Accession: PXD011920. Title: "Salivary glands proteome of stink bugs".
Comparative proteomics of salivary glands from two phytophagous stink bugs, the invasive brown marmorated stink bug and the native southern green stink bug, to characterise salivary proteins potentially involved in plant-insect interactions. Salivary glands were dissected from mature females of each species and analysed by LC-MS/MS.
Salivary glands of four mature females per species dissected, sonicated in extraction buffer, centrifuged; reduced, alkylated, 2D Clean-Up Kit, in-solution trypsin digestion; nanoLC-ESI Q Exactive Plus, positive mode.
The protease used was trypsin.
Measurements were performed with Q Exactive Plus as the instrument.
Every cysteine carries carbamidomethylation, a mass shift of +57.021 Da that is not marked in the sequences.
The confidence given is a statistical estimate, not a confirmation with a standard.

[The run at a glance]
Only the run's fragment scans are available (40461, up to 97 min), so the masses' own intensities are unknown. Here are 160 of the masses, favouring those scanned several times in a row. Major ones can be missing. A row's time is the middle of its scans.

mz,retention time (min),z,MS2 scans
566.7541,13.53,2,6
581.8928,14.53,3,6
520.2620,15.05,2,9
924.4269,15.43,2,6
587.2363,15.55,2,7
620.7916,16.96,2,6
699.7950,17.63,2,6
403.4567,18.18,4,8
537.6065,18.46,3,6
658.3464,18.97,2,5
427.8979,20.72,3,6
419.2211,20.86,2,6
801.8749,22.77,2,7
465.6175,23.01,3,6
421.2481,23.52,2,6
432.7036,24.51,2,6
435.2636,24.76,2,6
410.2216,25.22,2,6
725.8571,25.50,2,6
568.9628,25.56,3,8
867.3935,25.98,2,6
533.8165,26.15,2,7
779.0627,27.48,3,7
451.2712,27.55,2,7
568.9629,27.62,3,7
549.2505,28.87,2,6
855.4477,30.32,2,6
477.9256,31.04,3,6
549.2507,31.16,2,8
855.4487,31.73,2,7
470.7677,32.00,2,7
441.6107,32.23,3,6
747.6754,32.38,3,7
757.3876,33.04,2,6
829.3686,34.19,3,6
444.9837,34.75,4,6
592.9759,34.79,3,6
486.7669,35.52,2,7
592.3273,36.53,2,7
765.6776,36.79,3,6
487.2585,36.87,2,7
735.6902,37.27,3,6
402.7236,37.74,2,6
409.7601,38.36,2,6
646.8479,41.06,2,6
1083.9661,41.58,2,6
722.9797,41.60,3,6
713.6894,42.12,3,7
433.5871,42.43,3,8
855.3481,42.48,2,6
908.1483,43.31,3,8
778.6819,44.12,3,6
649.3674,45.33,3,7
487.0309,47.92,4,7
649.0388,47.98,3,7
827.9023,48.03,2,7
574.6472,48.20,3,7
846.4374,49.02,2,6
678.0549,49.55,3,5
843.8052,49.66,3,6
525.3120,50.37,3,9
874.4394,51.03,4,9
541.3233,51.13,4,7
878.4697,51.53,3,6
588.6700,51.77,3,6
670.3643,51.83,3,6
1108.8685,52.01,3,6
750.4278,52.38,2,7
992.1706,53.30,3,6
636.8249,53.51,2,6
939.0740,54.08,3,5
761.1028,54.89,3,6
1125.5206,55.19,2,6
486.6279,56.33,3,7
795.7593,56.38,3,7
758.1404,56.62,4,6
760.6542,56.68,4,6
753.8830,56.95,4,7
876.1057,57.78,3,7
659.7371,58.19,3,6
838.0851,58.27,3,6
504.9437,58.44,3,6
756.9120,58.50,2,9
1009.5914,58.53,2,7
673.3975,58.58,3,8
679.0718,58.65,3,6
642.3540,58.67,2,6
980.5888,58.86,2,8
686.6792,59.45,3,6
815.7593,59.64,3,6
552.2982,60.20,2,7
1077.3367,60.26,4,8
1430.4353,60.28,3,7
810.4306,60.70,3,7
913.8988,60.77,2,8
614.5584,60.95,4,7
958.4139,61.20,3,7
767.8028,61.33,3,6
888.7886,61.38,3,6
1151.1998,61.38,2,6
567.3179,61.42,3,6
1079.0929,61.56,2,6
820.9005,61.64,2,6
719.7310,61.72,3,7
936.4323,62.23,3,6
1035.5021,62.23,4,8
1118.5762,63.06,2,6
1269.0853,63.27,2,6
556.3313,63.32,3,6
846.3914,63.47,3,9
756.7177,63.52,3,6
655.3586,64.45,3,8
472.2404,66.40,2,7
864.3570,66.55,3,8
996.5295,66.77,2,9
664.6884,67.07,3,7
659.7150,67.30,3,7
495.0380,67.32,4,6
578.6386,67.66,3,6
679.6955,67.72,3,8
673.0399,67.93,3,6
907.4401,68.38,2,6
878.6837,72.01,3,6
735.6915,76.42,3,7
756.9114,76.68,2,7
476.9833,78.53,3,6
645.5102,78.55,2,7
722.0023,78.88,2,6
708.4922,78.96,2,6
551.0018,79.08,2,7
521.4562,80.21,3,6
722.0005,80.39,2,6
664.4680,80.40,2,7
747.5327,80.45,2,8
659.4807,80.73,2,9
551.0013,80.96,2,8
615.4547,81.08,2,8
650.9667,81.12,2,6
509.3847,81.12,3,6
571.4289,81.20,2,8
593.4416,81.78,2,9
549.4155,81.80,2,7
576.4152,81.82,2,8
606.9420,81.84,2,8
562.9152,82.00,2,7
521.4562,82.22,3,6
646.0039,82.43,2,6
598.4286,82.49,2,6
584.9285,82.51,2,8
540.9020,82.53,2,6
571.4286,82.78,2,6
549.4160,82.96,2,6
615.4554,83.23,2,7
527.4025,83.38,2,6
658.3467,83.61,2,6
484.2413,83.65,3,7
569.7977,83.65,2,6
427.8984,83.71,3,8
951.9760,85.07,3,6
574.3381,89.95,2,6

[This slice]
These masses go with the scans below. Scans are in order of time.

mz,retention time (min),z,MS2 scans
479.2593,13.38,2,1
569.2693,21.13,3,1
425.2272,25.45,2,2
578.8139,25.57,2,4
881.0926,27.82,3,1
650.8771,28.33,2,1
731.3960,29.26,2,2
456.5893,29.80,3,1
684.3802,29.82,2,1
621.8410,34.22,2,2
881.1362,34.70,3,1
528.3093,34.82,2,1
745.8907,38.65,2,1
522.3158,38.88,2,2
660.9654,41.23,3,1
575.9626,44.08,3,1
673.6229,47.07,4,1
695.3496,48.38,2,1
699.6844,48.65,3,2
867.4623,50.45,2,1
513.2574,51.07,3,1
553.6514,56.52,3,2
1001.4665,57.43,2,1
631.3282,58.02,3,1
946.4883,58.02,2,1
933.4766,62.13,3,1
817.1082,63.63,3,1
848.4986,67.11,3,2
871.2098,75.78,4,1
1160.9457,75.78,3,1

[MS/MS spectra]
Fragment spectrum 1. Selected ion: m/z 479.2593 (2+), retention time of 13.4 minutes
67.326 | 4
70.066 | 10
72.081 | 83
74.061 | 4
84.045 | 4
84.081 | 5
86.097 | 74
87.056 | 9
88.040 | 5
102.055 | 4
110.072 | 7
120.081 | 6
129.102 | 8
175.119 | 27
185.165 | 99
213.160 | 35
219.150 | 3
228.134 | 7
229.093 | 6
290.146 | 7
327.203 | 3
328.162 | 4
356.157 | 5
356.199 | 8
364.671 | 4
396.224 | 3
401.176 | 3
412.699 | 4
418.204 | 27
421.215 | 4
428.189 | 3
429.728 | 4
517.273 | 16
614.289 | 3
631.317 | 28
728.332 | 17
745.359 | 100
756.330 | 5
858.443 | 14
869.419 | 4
Annotated peaks: 175.12 = y1 | 290.15 = y2 | 418.20 = y3 | 517.27 = y4 | 631.32 = y5 | 745.36 = y6 | 858.44 = y7 | 429.73 = y7^2 | 213.16 = b2 | 327.20 = b3 | 401.18 = y3-NH3 | 614.29 = y5-NH3 | 728.33 = y6-NH3 | 364.67 = y6-NH3^2 | 421.22 = y7-NH3^2 | 185.17 = a2 | 228.13 = internal LN | 229.09 = internal NN | 328.16 = internal NNV | 72.08 = imm. V | 84.05 = imm. Q-NH3 | 86.10 = imm. L/I | 87.06 = imm. N | 88.04 = imm. D
Sequence: VLNNVQDR - confident

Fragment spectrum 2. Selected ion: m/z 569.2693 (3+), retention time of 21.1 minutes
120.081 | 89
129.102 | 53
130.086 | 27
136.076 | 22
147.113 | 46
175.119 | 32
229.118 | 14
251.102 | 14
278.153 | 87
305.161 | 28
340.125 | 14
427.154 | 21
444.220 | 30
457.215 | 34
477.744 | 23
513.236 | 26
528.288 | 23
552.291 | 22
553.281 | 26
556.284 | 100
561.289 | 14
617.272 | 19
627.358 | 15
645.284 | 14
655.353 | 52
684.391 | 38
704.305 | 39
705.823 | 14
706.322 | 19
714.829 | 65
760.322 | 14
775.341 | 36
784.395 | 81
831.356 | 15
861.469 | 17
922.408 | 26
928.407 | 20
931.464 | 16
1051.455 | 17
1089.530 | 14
Annotated peaks: 147.11 = y1 | 278.15 = y2 | 617.27 = y5 | 704.31 = y6 | 775.34 = y7 | 922.41 = y8 | 1051.46 = y9 | 457.22 = b4 | 556.28 = b5 | 655.35 = b6 | 784.40 = b7 | 931.46 = b8 | 1089.53 = b10 | 714.83 = b13^2 | 129.10 = y1-H2O | 130.09 = y1-NH3 | 705.82 = b13-H2O^2 | 706.32 = b13-NH3^2 | 528.29 = a5 | 627.36 = a6 | 229.12 = internal VE | 340.13 = internal HSD | 427.15 = internal SHSD | 120.08 = imm. F
Sequence: RNEGVVEFASHSDMK - confident

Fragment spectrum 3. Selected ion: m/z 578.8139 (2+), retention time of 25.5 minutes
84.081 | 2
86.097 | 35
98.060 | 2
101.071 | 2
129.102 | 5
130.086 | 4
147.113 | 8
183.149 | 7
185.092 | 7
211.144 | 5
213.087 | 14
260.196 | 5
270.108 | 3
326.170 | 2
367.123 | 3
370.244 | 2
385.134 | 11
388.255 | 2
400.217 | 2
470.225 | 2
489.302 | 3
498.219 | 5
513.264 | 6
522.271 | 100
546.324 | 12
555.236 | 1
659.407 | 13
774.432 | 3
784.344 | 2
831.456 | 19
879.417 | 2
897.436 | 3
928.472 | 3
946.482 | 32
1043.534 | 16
Annotated peaks: -
Sequence: unknown

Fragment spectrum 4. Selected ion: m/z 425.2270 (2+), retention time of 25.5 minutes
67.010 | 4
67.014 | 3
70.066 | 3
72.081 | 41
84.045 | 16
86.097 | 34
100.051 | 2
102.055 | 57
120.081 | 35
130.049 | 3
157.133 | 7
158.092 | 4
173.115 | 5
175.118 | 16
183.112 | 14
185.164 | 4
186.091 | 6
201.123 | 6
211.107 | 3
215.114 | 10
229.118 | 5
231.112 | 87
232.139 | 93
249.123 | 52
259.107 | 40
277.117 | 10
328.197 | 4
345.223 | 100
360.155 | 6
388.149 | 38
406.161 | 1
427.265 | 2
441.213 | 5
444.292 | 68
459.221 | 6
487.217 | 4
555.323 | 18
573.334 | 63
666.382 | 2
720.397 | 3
Annotated peaks: 175.12 = y1 | 232.14 = y2 | 345.22 = y3 | 444.29 = y4 | 573.33 = y5 | 720.40 = y6 | 277.12 = b2 | 406.16 = b3 | 158.09 = y1-NH3 | 215.11 = y2-NH3 | 328.20 = y3-NH3 | 427.27 = y4-NH3 | 555.32 = y5-H2O | 259.11 = b2-H2O | 388.15 = b3-H2O | 487.22 = b4-H2O | 102.06 = a1 | 249.12 = a2 | 201.12 = internal EV-CO | 211.11 = internal EV-H2O | 229.12 = internal EV | 72.08 = imm. V | 84.05 = imm. E-H2O | 86.10 = imm. L/I | 120.08 = imm. F
Sequence: EFEVIGR - confident

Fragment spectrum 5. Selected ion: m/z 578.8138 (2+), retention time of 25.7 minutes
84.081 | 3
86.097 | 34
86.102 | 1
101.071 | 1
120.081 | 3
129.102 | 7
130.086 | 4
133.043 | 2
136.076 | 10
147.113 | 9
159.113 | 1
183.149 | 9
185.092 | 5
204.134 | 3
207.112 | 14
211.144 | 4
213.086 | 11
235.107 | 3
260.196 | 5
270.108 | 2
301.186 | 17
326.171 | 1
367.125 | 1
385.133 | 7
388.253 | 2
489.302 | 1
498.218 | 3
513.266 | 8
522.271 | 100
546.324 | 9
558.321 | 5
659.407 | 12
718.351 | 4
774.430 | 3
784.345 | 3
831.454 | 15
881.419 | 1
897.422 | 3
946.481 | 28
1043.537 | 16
Annotated peaks: -
Sequence: unidentified

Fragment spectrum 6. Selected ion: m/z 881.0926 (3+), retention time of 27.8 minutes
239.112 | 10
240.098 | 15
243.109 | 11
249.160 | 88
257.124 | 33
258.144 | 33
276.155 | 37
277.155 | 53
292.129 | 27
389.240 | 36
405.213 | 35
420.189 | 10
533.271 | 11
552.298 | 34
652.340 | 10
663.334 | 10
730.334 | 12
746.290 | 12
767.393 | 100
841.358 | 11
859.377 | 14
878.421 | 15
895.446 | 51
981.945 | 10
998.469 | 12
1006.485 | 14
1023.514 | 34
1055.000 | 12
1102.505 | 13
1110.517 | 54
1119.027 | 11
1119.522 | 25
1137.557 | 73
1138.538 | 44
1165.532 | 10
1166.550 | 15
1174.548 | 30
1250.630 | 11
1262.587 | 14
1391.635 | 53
Annotated peaks: 276.16 = y2 | 389.24 = y3 | 552.30 = y4 | 767.39 = y6 | 895.45 = y7 | 1023.51 = y8 | 1137.56 = y9 | 1250.63 = y10 | 998.47 = y16^2 | 1055.00 = y17^2 | 1119.03 = y18^2 | 277.16 = b2 | 405.21 = b3 | 533.27 = b4 | 1262.59 = b10 | 1391.64 = b11 | 258.14 = y2-H2O | 663.33 = y5-NH3 | 878.42 = y7-NH3 | 1006.49 = y8-NH3 | 1119.52 = y9-H2O | 1110.52 = y18-NH3^2 | 1174.55 = b19-H2O^2 | 249.16 = a2 | 243.11 = internal NQ | 257.12 = internal QQ | 292.13 = internal YQ | 420.19 = internal YQQ
Sequence: LYQQLDEKDEEINQQSQYIEK - confident

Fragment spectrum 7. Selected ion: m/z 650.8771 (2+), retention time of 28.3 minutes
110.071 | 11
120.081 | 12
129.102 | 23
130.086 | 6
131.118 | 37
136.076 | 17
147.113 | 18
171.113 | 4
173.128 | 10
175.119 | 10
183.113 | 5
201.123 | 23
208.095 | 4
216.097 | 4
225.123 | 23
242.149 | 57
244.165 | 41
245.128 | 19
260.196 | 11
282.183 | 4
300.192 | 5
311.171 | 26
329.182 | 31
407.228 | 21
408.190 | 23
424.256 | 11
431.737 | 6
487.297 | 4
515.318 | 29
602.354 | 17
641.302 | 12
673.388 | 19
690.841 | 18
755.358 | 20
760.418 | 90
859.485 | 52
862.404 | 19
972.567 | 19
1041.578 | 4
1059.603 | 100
Annotated peaks: 147.11 = y1 | 260.20 = y2 | 515.32 = y5 | 602.35 = y6 | 673.39 = y7 | 760.42 = y8 | 859.49 = y9 | 972.57 = y10 | 1059.60 = y11 | 242.15 = b2 | 329.18 = b3 | 129.10 = y1-H2O | 130.09 = y1-NH3 | 225.12 = b2-NH3 | 311.17 = b3-H2O | 424.26 = b4-H2O | 173.13 = internal SL-CO | 183.11 = internal SL-H2O | 201.12 = internal SL | 216.10 = internal QS | 282.18 = internal SLV-H2O | 300.19 = internal SLV
Sequence: LQSLVSASPSAIK - confident

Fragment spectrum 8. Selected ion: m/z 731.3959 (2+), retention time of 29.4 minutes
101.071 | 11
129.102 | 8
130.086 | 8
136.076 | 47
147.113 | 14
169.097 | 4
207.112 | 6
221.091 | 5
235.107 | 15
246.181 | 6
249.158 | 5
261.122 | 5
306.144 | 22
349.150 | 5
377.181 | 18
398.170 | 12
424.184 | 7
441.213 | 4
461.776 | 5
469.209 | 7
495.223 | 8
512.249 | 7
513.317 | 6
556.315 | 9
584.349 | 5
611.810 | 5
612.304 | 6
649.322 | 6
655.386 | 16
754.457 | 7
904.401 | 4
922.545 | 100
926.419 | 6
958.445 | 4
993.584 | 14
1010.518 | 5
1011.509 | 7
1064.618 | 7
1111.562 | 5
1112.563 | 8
Annotated peaks: 513.32 = y5 | 584.35 = y6 | 655.39 = y7 | 754.46 = y8 | 922.55 = y10 | 461.78 = y10^2 | 993.58 = y11 | 1064.62 = y12 | 235.11 = b2 | 398.17 = b3 | 469.21 = b4 | 207.11 = a2 | 441.21 = a4 | 169.10 = internal AP | 306.14 = internal AYA | 377.18 = internal AYAA | 136.08 = imm. Y
Sequence: YAYAAPAVAAPVAAR - confident
Likely also present: YGQTSMHVYFVK (2+), giving 147.11 = y1 | 221.09 = b2 | 246.18 = y2 | 349.15 = b3 | 556.32 = y4 | 904.40 = b8 | 1111.56 = y9

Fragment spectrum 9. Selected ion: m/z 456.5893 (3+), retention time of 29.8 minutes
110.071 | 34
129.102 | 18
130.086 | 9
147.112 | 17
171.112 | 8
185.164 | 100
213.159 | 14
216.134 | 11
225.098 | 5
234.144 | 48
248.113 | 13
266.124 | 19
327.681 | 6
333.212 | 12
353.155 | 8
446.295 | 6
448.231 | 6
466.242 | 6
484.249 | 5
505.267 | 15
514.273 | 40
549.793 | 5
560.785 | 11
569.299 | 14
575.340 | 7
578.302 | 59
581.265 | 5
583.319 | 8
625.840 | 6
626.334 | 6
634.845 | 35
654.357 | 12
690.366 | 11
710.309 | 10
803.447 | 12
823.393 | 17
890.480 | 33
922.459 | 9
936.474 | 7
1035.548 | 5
Annotated peaks: 147.11 = y1 | 234.14 = y2 | 333.21 = y3 | 446.30 = y4 | 575.34 = y5 | 690.37 = y6 | 803.45 = y7 | 890.48 = y8 | 514.27 = y9^2 | 549.79 = y10^2 | 578.30 = y11^2 | 634.85 = y12^2 | 213.16 = b2 | 922.46 = b9 | 1035.55 = b10 | 129.10 = y1-H2O | 130.09 = y1-NH3 | 216.13 = y2-H2O | 505.27 = y9-H2O^2 | 569.30 = y11-H2O^2 | 625.84 = y12-H2O^2 | 626.33 = y12-NH3^2 | 185.16 = a2 | 171.11 = internal IG | 225.10 = internal HS | 266.12 = internal GAH | 353.16 = internal GAHS | 110.07 = imm. H
Sequence: VIGAHSIDELVSK - confident

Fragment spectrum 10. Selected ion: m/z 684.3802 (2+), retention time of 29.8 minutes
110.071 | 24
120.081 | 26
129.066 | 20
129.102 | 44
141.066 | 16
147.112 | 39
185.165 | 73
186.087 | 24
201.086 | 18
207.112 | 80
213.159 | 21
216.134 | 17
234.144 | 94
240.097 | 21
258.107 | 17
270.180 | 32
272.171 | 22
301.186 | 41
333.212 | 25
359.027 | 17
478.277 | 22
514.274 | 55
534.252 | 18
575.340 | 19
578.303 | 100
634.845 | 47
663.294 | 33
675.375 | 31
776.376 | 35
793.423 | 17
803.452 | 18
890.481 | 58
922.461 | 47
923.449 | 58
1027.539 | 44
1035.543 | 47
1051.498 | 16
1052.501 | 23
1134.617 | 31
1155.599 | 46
Same neutral mass as scan 9, at another charge and at about the same time. The peaks in common include scan 9's y2, y3, y5, y7, y8, y9^2, y11^2 and y12^2.
Annotated peaks: 147.11 = y1 | 234.14 = y2 | 333.21 = y3 | 575.34 = y5 | 803.45 = y7 | 890.48 = y8 | 1027.54 = y9 | 514.27 = y9^2 | 1155.60 = y11 | 578.30 = y11^2 | 634.85 = y12^2 | 213.16 = b2 | 270.18 = b3 | 478.28 = b5 | 793.42 = b8 | 922.46 = b9 | 1035.54 = b10 | 1134.62 = b11 | 129.10 = y1-H2O | 216.13 = y2-H2O | 185.17 = a2 | 675.38 = precursor-H2O^2 | 129.07 = internal GA | 110.07 = imm. H
Sequence: VIGAHSIDELVSK - confident

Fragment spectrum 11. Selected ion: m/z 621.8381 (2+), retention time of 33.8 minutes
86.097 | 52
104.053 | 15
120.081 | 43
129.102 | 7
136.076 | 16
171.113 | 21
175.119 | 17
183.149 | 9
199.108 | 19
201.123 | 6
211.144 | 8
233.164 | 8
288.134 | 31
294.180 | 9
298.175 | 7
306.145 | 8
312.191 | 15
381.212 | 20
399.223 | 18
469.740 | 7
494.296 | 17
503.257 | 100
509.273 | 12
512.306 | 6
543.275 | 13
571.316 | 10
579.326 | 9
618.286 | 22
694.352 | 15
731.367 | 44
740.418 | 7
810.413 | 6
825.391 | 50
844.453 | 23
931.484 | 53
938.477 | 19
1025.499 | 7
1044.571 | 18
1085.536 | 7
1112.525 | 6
Annotated peaks: 175.12 = y1 | 503.26 = y5 | 618.29 = y6 | 731.37 = y7 | 844.45 = y8 | 931.48 = y9 | 1044.57 = y10 | 571.32 = y11^2 | 199.11 = b2 | 312.19 = b3 | 399.22 = b4 | 512.31 = b5 | 740.42 = b7 | 294.18 = b3-H2O | 381.21 = b4-H2O | 494.30 = b5-H2O | 171.11 = a2 | 183.15 = internal PL-CO | 201.12 = internal LS | 211.14 = internal PL | 298.18 = internal PLS | 86.10 = imm. L/I
Sequence: TPLSIIDPSSGR - confident

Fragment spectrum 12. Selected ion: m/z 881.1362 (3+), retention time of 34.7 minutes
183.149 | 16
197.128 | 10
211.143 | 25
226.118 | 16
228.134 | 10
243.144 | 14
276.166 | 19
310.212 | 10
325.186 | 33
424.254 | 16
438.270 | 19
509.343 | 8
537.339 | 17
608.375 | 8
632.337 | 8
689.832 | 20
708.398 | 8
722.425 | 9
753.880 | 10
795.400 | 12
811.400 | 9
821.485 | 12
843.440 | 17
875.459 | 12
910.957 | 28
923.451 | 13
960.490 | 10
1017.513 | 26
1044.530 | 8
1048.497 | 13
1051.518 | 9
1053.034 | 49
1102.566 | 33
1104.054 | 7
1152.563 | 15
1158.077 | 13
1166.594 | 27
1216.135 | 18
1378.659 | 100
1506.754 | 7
Annotated peaks: 276.17 = y2 | 632.34 = y5 | 795.40 = y6 | 923.45 = y7 | 1051.52 = y8 | 1152.56 = y9 | 1378.66 = y11 | 689.83 = y11^2 | 1506.75 = y12 | 753.88 = y12^2 | 910.96 = y15^2 | 960.49 = y16^2 | 1017.51 = y17^2 | 1053.03 = y18^2 | 1102.57 = y19^2 | 1166.59 = y20^2 | 1216.14 = y21^2 | 843.44 = y22^3 | 211.14 = b2 | 310.21 = b3 | 438.27 = b4 | 537.34 = b5 | 608.38 = b6 | 722.43 = b7 | 821.49 = b8 | 1044.53 = y18-NH3^2 | 1158.08 = y20-NH3^2 | 183.15 = a2 | 509.34 = a5 | 875.46 = precursor-NH3^3 | 197.13 = internal PV | 228.13 = internal VQ | 243.14 = internal NK | 325.19 = internal PVQ | 424.25 = internal PVQV
Sequence: LPVQVANVSLNKPETQQYNLETR - confident

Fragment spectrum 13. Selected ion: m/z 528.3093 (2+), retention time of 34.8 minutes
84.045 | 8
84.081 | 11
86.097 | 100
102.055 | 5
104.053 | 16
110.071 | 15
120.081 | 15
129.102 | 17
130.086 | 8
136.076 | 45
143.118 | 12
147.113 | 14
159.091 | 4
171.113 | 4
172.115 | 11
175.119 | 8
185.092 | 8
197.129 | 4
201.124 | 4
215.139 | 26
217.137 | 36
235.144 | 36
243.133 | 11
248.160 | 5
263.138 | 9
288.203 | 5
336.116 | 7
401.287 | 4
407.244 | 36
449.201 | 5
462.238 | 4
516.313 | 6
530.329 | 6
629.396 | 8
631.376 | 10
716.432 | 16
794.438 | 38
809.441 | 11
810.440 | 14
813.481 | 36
Annotated peaks: 175.12 = y1 | 288.20 = y2 | 401.29 = y3 | 516.31 = y4 | 629.40 = y5 | 716.43 = y6 | 813.48 = y7 | 407.24 = y7^2 | 243.13 = b2 | 215.14 = a2 | 84.05 = imm. E-H2O | 86.10 = imm. L/I | 102.06 = imm. E
Sequence: IEPSIDIIR - confident

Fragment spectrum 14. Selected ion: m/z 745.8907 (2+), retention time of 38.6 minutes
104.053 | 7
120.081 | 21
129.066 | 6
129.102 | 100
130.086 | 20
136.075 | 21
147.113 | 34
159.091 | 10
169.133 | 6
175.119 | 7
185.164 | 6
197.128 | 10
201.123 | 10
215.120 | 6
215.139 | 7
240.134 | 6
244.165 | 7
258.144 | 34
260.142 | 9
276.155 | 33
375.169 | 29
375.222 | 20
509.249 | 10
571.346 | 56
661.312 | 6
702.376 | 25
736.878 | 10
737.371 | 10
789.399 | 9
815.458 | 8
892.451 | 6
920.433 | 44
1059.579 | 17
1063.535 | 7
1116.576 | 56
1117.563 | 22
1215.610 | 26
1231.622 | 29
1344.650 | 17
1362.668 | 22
Annotated peaks: 147.11 = y1 | 276.16 = y2 | 375.22 = y3 | 571.35 = y5 | 702.38 = y6 | 815.46 = y7 | 1059.58 = y9 | 1231.62 = y11 | 1362.67 = y12 | 260.14 = b2 | 375.17 = b3 | 789.40 = b7 | 920.43 = b8 | 509.25 = b9^2 | 1116.58 = b10 | 1215.61 = b11 | 1344.65 = b12 | 129.10 = y1-H2O | 130.09 = y1-NH3 | 258.14 = y2-H2O | 736.88 = precursor-H2O^2 | 737.37 = precursor-NH3^2 | 169.13 = internal PV-CO | 197.13 = internal PV | 104.05 = imm. M | 120.08 = imm. F
Sequence: KMDGPFLMPVVEK - confident

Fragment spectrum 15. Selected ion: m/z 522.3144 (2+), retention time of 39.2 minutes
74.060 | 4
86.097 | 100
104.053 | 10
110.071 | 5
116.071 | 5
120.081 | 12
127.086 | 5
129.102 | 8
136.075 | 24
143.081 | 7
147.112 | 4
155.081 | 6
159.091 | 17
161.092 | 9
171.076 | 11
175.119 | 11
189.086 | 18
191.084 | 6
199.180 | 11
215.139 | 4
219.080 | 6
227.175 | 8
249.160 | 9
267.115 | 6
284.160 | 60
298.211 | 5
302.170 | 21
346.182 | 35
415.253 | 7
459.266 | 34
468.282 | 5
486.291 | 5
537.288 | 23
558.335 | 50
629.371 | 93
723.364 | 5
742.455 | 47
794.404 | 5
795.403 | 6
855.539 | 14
Annotated peaks: 175.12 = y1 | 346.18 = y3 | 459.27 = y4 | 558.34 = y5 | 629.37 = y6 | 742.46 = y7 | 855.54 = y8 | 189.09 = b2 | 302.17 = b3 | 415.25 = b4 | 486.29 = b5 | 171.08 = b2-H2O | 284.16 = b3-H2O | 468.28 = b5-H2O | 161.09 = a2 | 199.18 = internal LL-CO | 215.14 = internal TL | 227.18 = internal LL | 298.21 = internal LLA | 74.06 = imm. T | 86.10 = imm. L/I
Sequence: STLLAVLGNR - confident

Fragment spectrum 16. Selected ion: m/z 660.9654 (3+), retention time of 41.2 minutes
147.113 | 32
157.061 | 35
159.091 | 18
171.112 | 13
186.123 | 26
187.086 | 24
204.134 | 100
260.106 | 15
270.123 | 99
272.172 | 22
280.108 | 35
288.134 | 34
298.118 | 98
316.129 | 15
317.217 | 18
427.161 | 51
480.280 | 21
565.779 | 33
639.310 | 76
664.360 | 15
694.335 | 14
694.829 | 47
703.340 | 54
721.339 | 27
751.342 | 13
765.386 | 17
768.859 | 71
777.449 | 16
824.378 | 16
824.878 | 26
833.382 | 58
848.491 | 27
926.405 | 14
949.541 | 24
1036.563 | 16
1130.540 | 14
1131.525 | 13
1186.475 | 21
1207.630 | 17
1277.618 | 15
Annotated peaks: 147.11 = y1 | 204.13 = y2 | 317.22 = y3 | 480.28 = y4 | 1130.54 = y9 | 565.78 = y9^2 | 1277.62 = y10 | 639.31 = y10^2 | 703.34 = y11^2 | 768.86 = y12^2 | 833.38 = y13^2 | 316.13 = b2 | 186.12 = y2-H2O | 694.34 = y11-H2O^2 | 694.83 = y11-NH3^2 | 824.38 = y13-H2O^2 | 298.12 = b2-H2O | 427.16 = b3-H2O | 288.13 = a2 | 171.11 = internal IG | 260.11 = internal MQ | 159.09 = imm. W | 824.88 = y13-H2O^2 M+1
Sequence: EWEMQFTDRYDYIGK - confident

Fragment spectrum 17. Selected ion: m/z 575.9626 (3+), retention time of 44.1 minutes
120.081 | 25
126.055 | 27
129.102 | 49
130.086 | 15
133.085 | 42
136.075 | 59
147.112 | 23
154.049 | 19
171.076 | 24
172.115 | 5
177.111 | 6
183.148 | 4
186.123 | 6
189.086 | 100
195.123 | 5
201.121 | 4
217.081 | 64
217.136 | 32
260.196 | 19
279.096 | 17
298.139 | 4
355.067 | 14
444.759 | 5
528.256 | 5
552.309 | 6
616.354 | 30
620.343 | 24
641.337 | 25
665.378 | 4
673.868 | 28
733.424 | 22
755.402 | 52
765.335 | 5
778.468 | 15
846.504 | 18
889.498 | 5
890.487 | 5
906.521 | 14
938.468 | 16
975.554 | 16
Annotated peaks: 147.11 = y1 | 260.20 = y2 | 620.34 = y5 | 733.42 = y6 | 846.50 = y7 | 975.55 = y8 | 616.35 = y11^2 | 673.87 = y12^2 | 755.40 = y13^2 | 217.08 = b2 | 129.10 = y1-H2O | 130.09 = y1-NH3 | 189.09 = a2 | 186.12 = internal GK | 201.12 = internal TV | 279.10 = internal YD | 136.08 = imm. Y
Sequence: SEYDAGKELLCTVLK - confident

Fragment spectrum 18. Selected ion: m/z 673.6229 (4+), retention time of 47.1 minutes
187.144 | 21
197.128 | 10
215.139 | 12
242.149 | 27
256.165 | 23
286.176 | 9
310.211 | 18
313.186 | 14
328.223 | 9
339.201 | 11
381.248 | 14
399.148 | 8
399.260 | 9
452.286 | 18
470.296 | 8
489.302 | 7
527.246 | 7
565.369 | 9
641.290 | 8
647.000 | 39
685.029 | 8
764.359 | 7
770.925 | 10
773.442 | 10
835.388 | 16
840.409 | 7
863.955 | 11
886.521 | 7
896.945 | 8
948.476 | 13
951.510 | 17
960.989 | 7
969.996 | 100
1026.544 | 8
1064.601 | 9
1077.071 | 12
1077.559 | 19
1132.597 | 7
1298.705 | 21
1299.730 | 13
Annotated peaks: 489.30 = y4 | 951.51 = y8 | 1064.60 = y9 | 1298.71 = y11 | 770.93 = y13^2 | 863.96 = y15^2 | 970.00 = y17^2 | 647.00 = y17^3 | 1026.54 = y18^2 | 1077.07 = y19^2 | 242.15 = b3 | 313.19 = b4 | 286.18 = y5-NH3^2 | 960.99 = y17-H2O^2 | 187.14 = internal LT-CO | 197.13 = internal LT-H2O | 215.14 = internal LT | 256.17 = internal AAL | 310.21 = internal LLT-H2O | 328.22 = internal LLT | 399.15 = internal PDAD | 399.26 = internal ALLT | 527.25 = internal PDADK | 641.29 = internal PDADKN
Sequence: AVAALLTIPDADKNPHLSEFVTQIK - probable

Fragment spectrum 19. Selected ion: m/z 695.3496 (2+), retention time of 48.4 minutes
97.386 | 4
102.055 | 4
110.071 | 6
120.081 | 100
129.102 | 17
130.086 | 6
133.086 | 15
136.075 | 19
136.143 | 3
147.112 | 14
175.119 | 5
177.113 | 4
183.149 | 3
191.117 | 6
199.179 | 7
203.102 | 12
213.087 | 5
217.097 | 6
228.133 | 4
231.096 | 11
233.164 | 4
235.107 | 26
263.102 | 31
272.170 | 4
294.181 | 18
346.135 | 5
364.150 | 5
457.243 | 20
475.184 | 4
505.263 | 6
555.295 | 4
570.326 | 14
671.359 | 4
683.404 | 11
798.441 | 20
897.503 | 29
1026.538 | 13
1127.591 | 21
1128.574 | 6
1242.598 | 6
Annotated peaks: 147.11 = y1 | 294.18 = y2 | 457.24 = y3 | 570.33 = y4 | 683.40 = y5 | 798.44 = y6 | 897.50 = y7 | 1026.54 = y8 | 1127.59 = y9 | 263.10 = b2 | 364.15 = b3 | 129.10 = y1-H2O | 130.09 = y1-NH3 | 505.26 = y8-NH3^2 | 555.30 = y9-H2O^2 | 346.14 = b3-H2O | 475.18 = b4-H2O | 235.11 = a2 | 203.10 = internal TE-CO | 213.09 = internal TE-H2O | 231.10 = internal TE | 102.06 = imm. E | 120.08 = imm. F | 136.08 = imm. Y
Sequence: FDTEVDLLYFK - confident

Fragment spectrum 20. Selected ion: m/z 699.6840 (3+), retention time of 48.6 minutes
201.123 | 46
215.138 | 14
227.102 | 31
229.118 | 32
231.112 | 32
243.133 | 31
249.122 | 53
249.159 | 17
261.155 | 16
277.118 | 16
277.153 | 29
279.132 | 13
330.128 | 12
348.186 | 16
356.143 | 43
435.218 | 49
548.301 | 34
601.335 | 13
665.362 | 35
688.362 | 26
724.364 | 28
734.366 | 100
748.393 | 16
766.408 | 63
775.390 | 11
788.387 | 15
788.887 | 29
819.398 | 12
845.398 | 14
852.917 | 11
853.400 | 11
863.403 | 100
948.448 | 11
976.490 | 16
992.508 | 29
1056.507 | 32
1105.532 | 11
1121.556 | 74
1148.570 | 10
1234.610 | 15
Annotated peaks: -
Sequence: no reliable match

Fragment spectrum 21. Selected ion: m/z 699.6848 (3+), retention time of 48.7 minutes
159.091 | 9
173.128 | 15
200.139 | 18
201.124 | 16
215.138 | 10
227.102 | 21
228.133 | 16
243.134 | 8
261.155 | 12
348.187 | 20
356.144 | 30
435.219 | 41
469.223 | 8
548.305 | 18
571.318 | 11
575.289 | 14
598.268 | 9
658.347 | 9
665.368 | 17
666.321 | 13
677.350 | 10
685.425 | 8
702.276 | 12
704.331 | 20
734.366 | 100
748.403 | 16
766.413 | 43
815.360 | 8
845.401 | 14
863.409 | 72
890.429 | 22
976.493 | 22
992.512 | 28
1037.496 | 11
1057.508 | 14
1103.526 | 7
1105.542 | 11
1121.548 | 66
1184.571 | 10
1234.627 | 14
Annotated peaks: -
Sequence: no peptide assigned

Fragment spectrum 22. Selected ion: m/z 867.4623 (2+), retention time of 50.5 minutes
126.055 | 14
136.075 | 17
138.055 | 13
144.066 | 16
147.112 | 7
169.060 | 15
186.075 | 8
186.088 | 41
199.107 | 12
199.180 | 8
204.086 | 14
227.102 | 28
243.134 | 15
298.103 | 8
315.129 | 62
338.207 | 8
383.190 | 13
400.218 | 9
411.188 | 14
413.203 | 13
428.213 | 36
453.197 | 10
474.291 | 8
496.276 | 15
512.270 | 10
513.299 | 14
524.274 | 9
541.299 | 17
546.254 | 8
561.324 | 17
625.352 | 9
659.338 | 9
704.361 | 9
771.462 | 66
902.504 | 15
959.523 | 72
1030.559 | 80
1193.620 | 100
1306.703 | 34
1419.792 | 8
Annotated peaks: 147.11 = y1 | 474.29 = y4 | 561.32 = y5 | 771.46 = y7 | 902.50 = y8 | 959.52 = y9 | 1030.56 = y10 | 1193.62 = y11 | 1306.70 = y12 | 1419.79 = y13 | 186.09 = b2 | 315.13 = b3 | 428.21 = b4 | 541.30 = b5 | 704.36 = b6 | 169.06 = b2-NH3 | 298.10 = b3-NH3 | 411.19 = b4-NH3 | 524.27 = b5-NH3 | 400.22 = a4 | 513.30 = a5 | 243.13 = internal EL | 413.20 = internal PISD | 512.27 = internal PISDV | 625.35 = internal PISDVL | 136.08 = imm. Y
Sequence: GQELLYAGMPISDVLK - confident

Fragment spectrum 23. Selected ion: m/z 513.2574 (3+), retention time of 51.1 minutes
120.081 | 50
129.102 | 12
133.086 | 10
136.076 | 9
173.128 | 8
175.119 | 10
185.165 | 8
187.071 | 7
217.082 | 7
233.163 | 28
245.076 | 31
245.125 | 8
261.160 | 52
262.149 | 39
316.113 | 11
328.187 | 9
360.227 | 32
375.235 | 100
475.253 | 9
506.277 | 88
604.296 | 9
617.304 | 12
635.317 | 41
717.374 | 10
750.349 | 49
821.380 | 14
Annotated peaks: 175.12 = y1 | 262.15 = y2 | 375.24 = y3 | 506.28 = y4 | 635.32 = y5 | 750.35 = y6 | 821.38 = y7 | 261.16 = b2 | 360.23 = b3 | 717.37 = b6 | 245.13 = y2-NH3 | 617.30 = y5-H2O | 233.16 = a2 | 187.07 = internal AD | 217.08 = internal DE-CO | 245.08 = internal DE | 316.11 = internal DEA | 328.19 = internal VLD | 475.25 = internal FVLD | 120.08 = imm. F
Sequence: IFVLDEADEMLSR - possible; or LFVLDEADEMLSR - unlikely

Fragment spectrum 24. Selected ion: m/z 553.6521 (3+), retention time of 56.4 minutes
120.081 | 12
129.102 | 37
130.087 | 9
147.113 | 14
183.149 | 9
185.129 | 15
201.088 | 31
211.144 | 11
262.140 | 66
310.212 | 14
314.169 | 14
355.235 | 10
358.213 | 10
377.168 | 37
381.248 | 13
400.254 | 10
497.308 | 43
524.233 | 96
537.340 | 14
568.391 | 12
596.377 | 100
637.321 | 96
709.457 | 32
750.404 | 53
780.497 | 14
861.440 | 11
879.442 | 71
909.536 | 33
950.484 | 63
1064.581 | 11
Annotated peaks: 147.11 = y1 | 262.14 = y2 | 377.17 = y3 | 524.23 = y4 | 637.32 = y5 | 750.40 = y6 | 879.44 = y7 | 950.48 = y8 | 497.31 = b5 | 596.38 = b6 | 709.46 = b7 | 355.24 = b7^2 | 780.50 = b8 | 909.54 = b9 | 129.10 = y1-H2O | 130.09 = y1-NH3 | 861.44 = y7-H2O | 183.15 = internal PL-CO | 185.13 = internal LA | 201.09 = internal AE | 211.14 = internal PL | 310.21 = internal PLV | 314.17 = internal LAE | 381.25 = internal APLV | 120.08 = imm. F
Sequence: SKAPLVLAELLFDDK - confident

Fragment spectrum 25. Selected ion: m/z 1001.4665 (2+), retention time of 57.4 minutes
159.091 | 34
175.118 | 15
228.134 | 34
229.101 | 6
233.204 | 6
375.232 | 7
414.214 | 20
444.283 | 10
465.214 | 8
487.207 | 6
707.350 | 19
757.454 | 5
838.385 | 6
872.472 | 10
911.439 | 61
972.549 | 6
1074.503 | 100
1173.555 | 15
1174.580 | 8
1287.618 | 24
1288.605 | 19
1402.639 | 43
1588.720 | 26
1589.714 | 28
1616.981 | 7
Annotated peaks: 175.12 = y1 | 375.23 = y3 | 707.35 = y6 | 911.44 = y8 | 1074.50 = y9 | 1287.62 = y11 | 1402.64 = y12 | 1588.72 = y13 | 228.13 = b2 | 414.21 = b3 | 487.21 = internal NWW | 159.09 = imm. W | 1589.71 = y13 M+1
Sequence: INWWDNVYGFNMSSIR - confident

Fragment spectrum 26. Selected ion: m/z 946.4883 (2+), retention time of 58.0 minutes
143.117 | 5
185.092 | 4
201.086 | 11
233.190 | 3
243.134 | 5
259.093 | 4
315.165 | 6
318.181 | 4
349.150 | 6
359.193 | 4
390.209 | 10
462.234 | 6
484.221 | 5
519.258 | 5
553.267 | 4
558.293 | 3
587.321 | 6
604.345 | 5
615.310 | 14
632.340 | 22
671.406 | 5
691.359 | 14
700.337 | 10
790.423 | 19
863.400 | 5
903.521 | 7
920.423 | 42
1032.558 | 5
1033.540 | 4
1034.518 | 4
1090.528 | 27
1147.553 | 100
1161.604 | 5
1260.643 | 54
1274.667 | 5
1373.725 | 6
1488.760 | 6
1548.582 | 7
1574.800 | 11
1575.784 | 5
Annotated peaks: 390.21 = y4 | 553.27 = y5 | 700.34 = y6 | 863.40 = y7 | 920.42 = y8 | 1090.53 = y10 | 1147.55 = y11 | 1260.64 = y12 | 1373.73 = y13 | 1574.80 = y15 | 318.18 = b3 | 519.26 = b5 | 632.34 = b6 | 615.31 = b6-NH3 | 143.12 = a2 | 604.35 = a6 | 315.17 = internal SNL | 349.15 = internal FSN | 462.23 = internal FSNL
Sequence: AVFSNLIGGIGYFYGASR - confident

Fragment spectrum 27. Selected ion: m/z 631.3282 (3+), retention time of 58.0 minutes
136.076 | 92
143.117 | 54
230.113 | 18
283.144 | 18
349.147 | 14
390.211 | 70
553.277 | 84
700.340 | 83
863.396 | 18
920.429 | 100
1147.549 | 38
Same neutral mass as scan 26, at another charge and at about the same time. Recurring here: that scan's y4, y5, y6, y7, y8 and y11.
Annotated peaks: 390.21 = y4 | 553.28 = y5 | 700.34 = y6 | 863.40 = y7 | 920.43 = y8 | 1147.55 = y11 | 143.12 = a2 | 136.08 = imm. Y
Sequence: AVFSNLIGGIGYFYGASR - probable

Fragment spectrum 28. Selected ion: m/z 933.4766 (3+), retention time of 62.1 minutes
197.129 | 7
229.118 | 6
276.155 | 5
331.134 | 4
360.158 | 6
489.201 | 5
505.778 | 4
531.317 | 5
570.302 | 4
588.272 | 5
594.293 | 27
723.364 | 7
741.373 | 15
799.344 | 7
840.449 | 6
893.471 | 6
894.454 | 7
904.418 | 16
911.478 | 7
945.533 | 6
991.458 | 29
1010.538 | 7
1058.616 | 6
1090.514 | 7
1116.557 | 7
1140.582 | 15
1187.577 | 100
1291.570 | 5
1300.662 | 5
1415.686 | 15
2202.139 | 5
Annotated peaks: 276.16 = y2 | 531.32 = y5 | 904.42 = y8 | 991.46 = y9 | 1090.51 = y10 | 1187.58 = y11 | 594.29 = y11^2 | 1300.66 = y12 | 1415.69 = y13 | 741.37 = b7 | 840.45 = b8 | 911.48 = b9 | 1010.54 = b10 | 723.36 = b7-H2O | 893.47 = b9-H2O | 894.45 = b9-NH3 | 197.13 = internal PV | 229.12 = internal VE | 360.16 = internal VEM | 489.20 = internal EMID
Sequence: EEALANIVAVEMIDLPVSDEEAAIEK - probable

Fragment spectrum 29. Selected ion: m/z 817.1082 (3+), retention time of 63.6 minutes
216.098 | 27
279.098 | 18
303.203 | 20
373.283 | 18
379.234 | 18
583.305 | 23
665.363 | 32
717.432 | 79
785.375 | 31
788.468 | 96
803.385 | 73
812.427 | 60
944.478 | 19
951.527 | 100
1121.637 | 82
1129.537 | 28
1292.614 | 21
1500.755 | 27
Annotated peaks: 373.28 = y3 | 717.43 = y6 | 788.47 = y7 | 951.53 = y8 | 1121.64 = y10 | 803.39 = b8 | 785.38 = b8-H2O | 216.10 = internal SQ | 583.31 = internal PVVTEG
Sequence: SVSQSSQVPVVTEGLYAACLLLK - probable
Likely also present: AAAAVGQSGLMSLYDAMFAQYGVK (3+), giving 303.20 = y3 | 665.36 = y6 | 812.43 = y7 | 1129.54 = y10

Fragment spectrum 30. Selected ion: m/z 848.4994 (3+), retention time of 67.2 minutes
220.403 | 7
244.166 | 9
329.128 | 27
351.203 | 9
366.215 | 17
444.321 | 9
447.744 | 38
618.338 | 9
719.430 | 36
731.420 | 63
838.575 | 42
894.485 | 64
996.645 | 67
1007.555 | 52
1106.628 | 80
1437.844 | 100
Annotated peaks: 444.32 = y4 | 838.58 = y8 | 996.65 = y10 | 1437.84 = y14 | 719.43 = y14^2 | 618.34 = b6 | 731.42 = b7 | 366.22 = b7^2 | 894.49 = b8 | 447.74 = b8^2 | 1007.56 = b9 | 1106.63 = b10 | 329.13 = internal PAC
Sequence: HAQPALLYLVPACLGTPLAIALLK - probable

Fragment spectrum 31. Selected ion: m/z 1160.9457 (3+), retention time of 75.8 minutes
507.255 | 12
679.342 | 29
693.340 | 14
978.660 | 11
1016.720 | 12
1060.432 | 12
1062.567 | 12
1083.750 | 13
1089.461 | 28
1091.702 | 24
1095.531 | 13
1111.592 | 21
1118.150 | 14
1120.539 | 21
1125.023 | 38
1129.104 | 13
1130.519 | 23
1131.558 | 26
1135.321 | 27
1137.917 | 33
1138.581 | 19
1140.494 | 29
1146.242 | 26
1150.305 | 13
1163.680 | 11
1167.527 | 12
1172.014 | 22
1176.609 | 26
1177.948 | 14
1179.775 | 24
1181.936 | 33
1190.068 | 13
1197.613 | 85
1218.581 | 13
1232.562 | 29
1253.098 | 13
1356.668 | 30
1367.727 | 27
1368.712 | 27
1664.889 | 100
Annotated peaks: 507.26 = y4 | 693.34 = y5 | 1197.61 = y9 | 1367.73 = y11 | 1664.89 = y14 | 1138.58 = b10 | 1356.67 = b12 | 1120.54 = b10-H2O
Sequence: FSPHLLDWAAFAIMTLPSLGIPFFLWWSSK at M+2 - possible

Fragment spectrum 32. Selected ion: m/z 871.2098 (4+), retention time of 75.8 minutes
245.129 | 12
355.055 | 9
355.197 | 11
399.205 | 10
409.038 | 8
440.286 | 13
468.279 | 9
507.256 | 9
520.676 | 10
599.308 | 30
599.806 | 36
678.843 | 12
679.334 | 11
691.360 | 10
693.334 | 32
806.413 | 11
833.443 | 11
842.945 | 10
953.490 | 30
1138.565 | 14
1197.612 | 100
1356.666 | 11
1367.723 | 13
Annotated peaks: 507.26 = y4 | 693.33 = y5 | 806.41 = y6 | 953.49 = y7 | 1197.61 = y9 | 599.31 = y9^2 | 1367.72 = y11 | 1138.57 = b10 | 1356.67 = b12 | 678.84 = b12^2 | 245.13 = y4-H2O^2 | 355.20 = internal PSLG | 468.28 = internal PSLGI | 691.36 = internal PFFLW | 599.81 = y9^2 M+1
Sequence: FSPHLLDWAAFAIMTLPSLGIPFFLWWSSK at M+3 - probable

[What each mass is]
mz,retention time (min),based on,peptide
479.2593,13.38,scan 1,VLNNVQDR
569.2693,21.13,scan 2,RNEGVVEFASHSDMK
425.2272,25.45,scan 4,EFEVIGR
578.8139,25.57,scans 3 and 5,unknown
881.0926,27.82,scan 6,LYQQLDEKDEEINQQSQYIEK
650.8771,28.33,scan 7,LQSLVSASPSAIK
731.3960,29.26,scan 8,YAYAAPAVAAPVAAR
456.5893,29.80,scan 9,VIGAHSIDELVSK
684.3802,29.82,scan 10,VIGAHSIDELVSK
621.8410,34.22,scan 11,TPLSIIDPSSGR
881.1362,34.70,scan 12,LPVQVANVSLNKPETQQYNLETR
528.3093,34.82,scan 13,IEPSIDIIR
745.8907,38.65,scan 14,KMDGPFLMPVVEK
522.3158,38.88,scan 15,STLLAVLGNR
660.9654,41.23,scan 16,EWEMQFTDRYDYIGK
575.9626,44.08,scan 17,SEYDAGKELLCTVLK
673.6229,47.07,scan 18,AVAALLTIPDADKNPHLSEFVTQIK
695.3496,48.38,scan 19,FDTEVDLLYFK
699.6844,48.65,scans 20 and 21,unknown
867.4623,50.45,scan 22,GQELLYAGMPISDVLK
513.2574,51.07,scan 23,IFVLDEADEMLSR (I or L uncertain)
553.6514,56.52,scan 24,SKAPLVLAELLFDDK
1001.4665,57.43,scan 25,INWWDNVYGFNMSSIR
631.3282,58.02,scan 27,AVFSNLIGGIGYFYGASR
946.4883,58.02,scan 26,AVFSNLIGGIGYFYGASR
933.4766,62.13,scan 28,EEALANIVAVEMIDLPVSDEEAAIEK
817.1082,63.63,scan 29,SVSQSSQVPVVTEGLYAACLLLK
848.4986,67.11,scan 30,HAQPALLYLVPACLGTPLAIALLK
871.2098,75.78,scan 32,FSPHLLDWAAFAIMTLPSLGIPFFLWWSSK at M+3
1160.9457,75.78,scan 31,FSPHLLDWAAFAIMTLPSLGIPFFLWWSSK at M+2 (uncertain)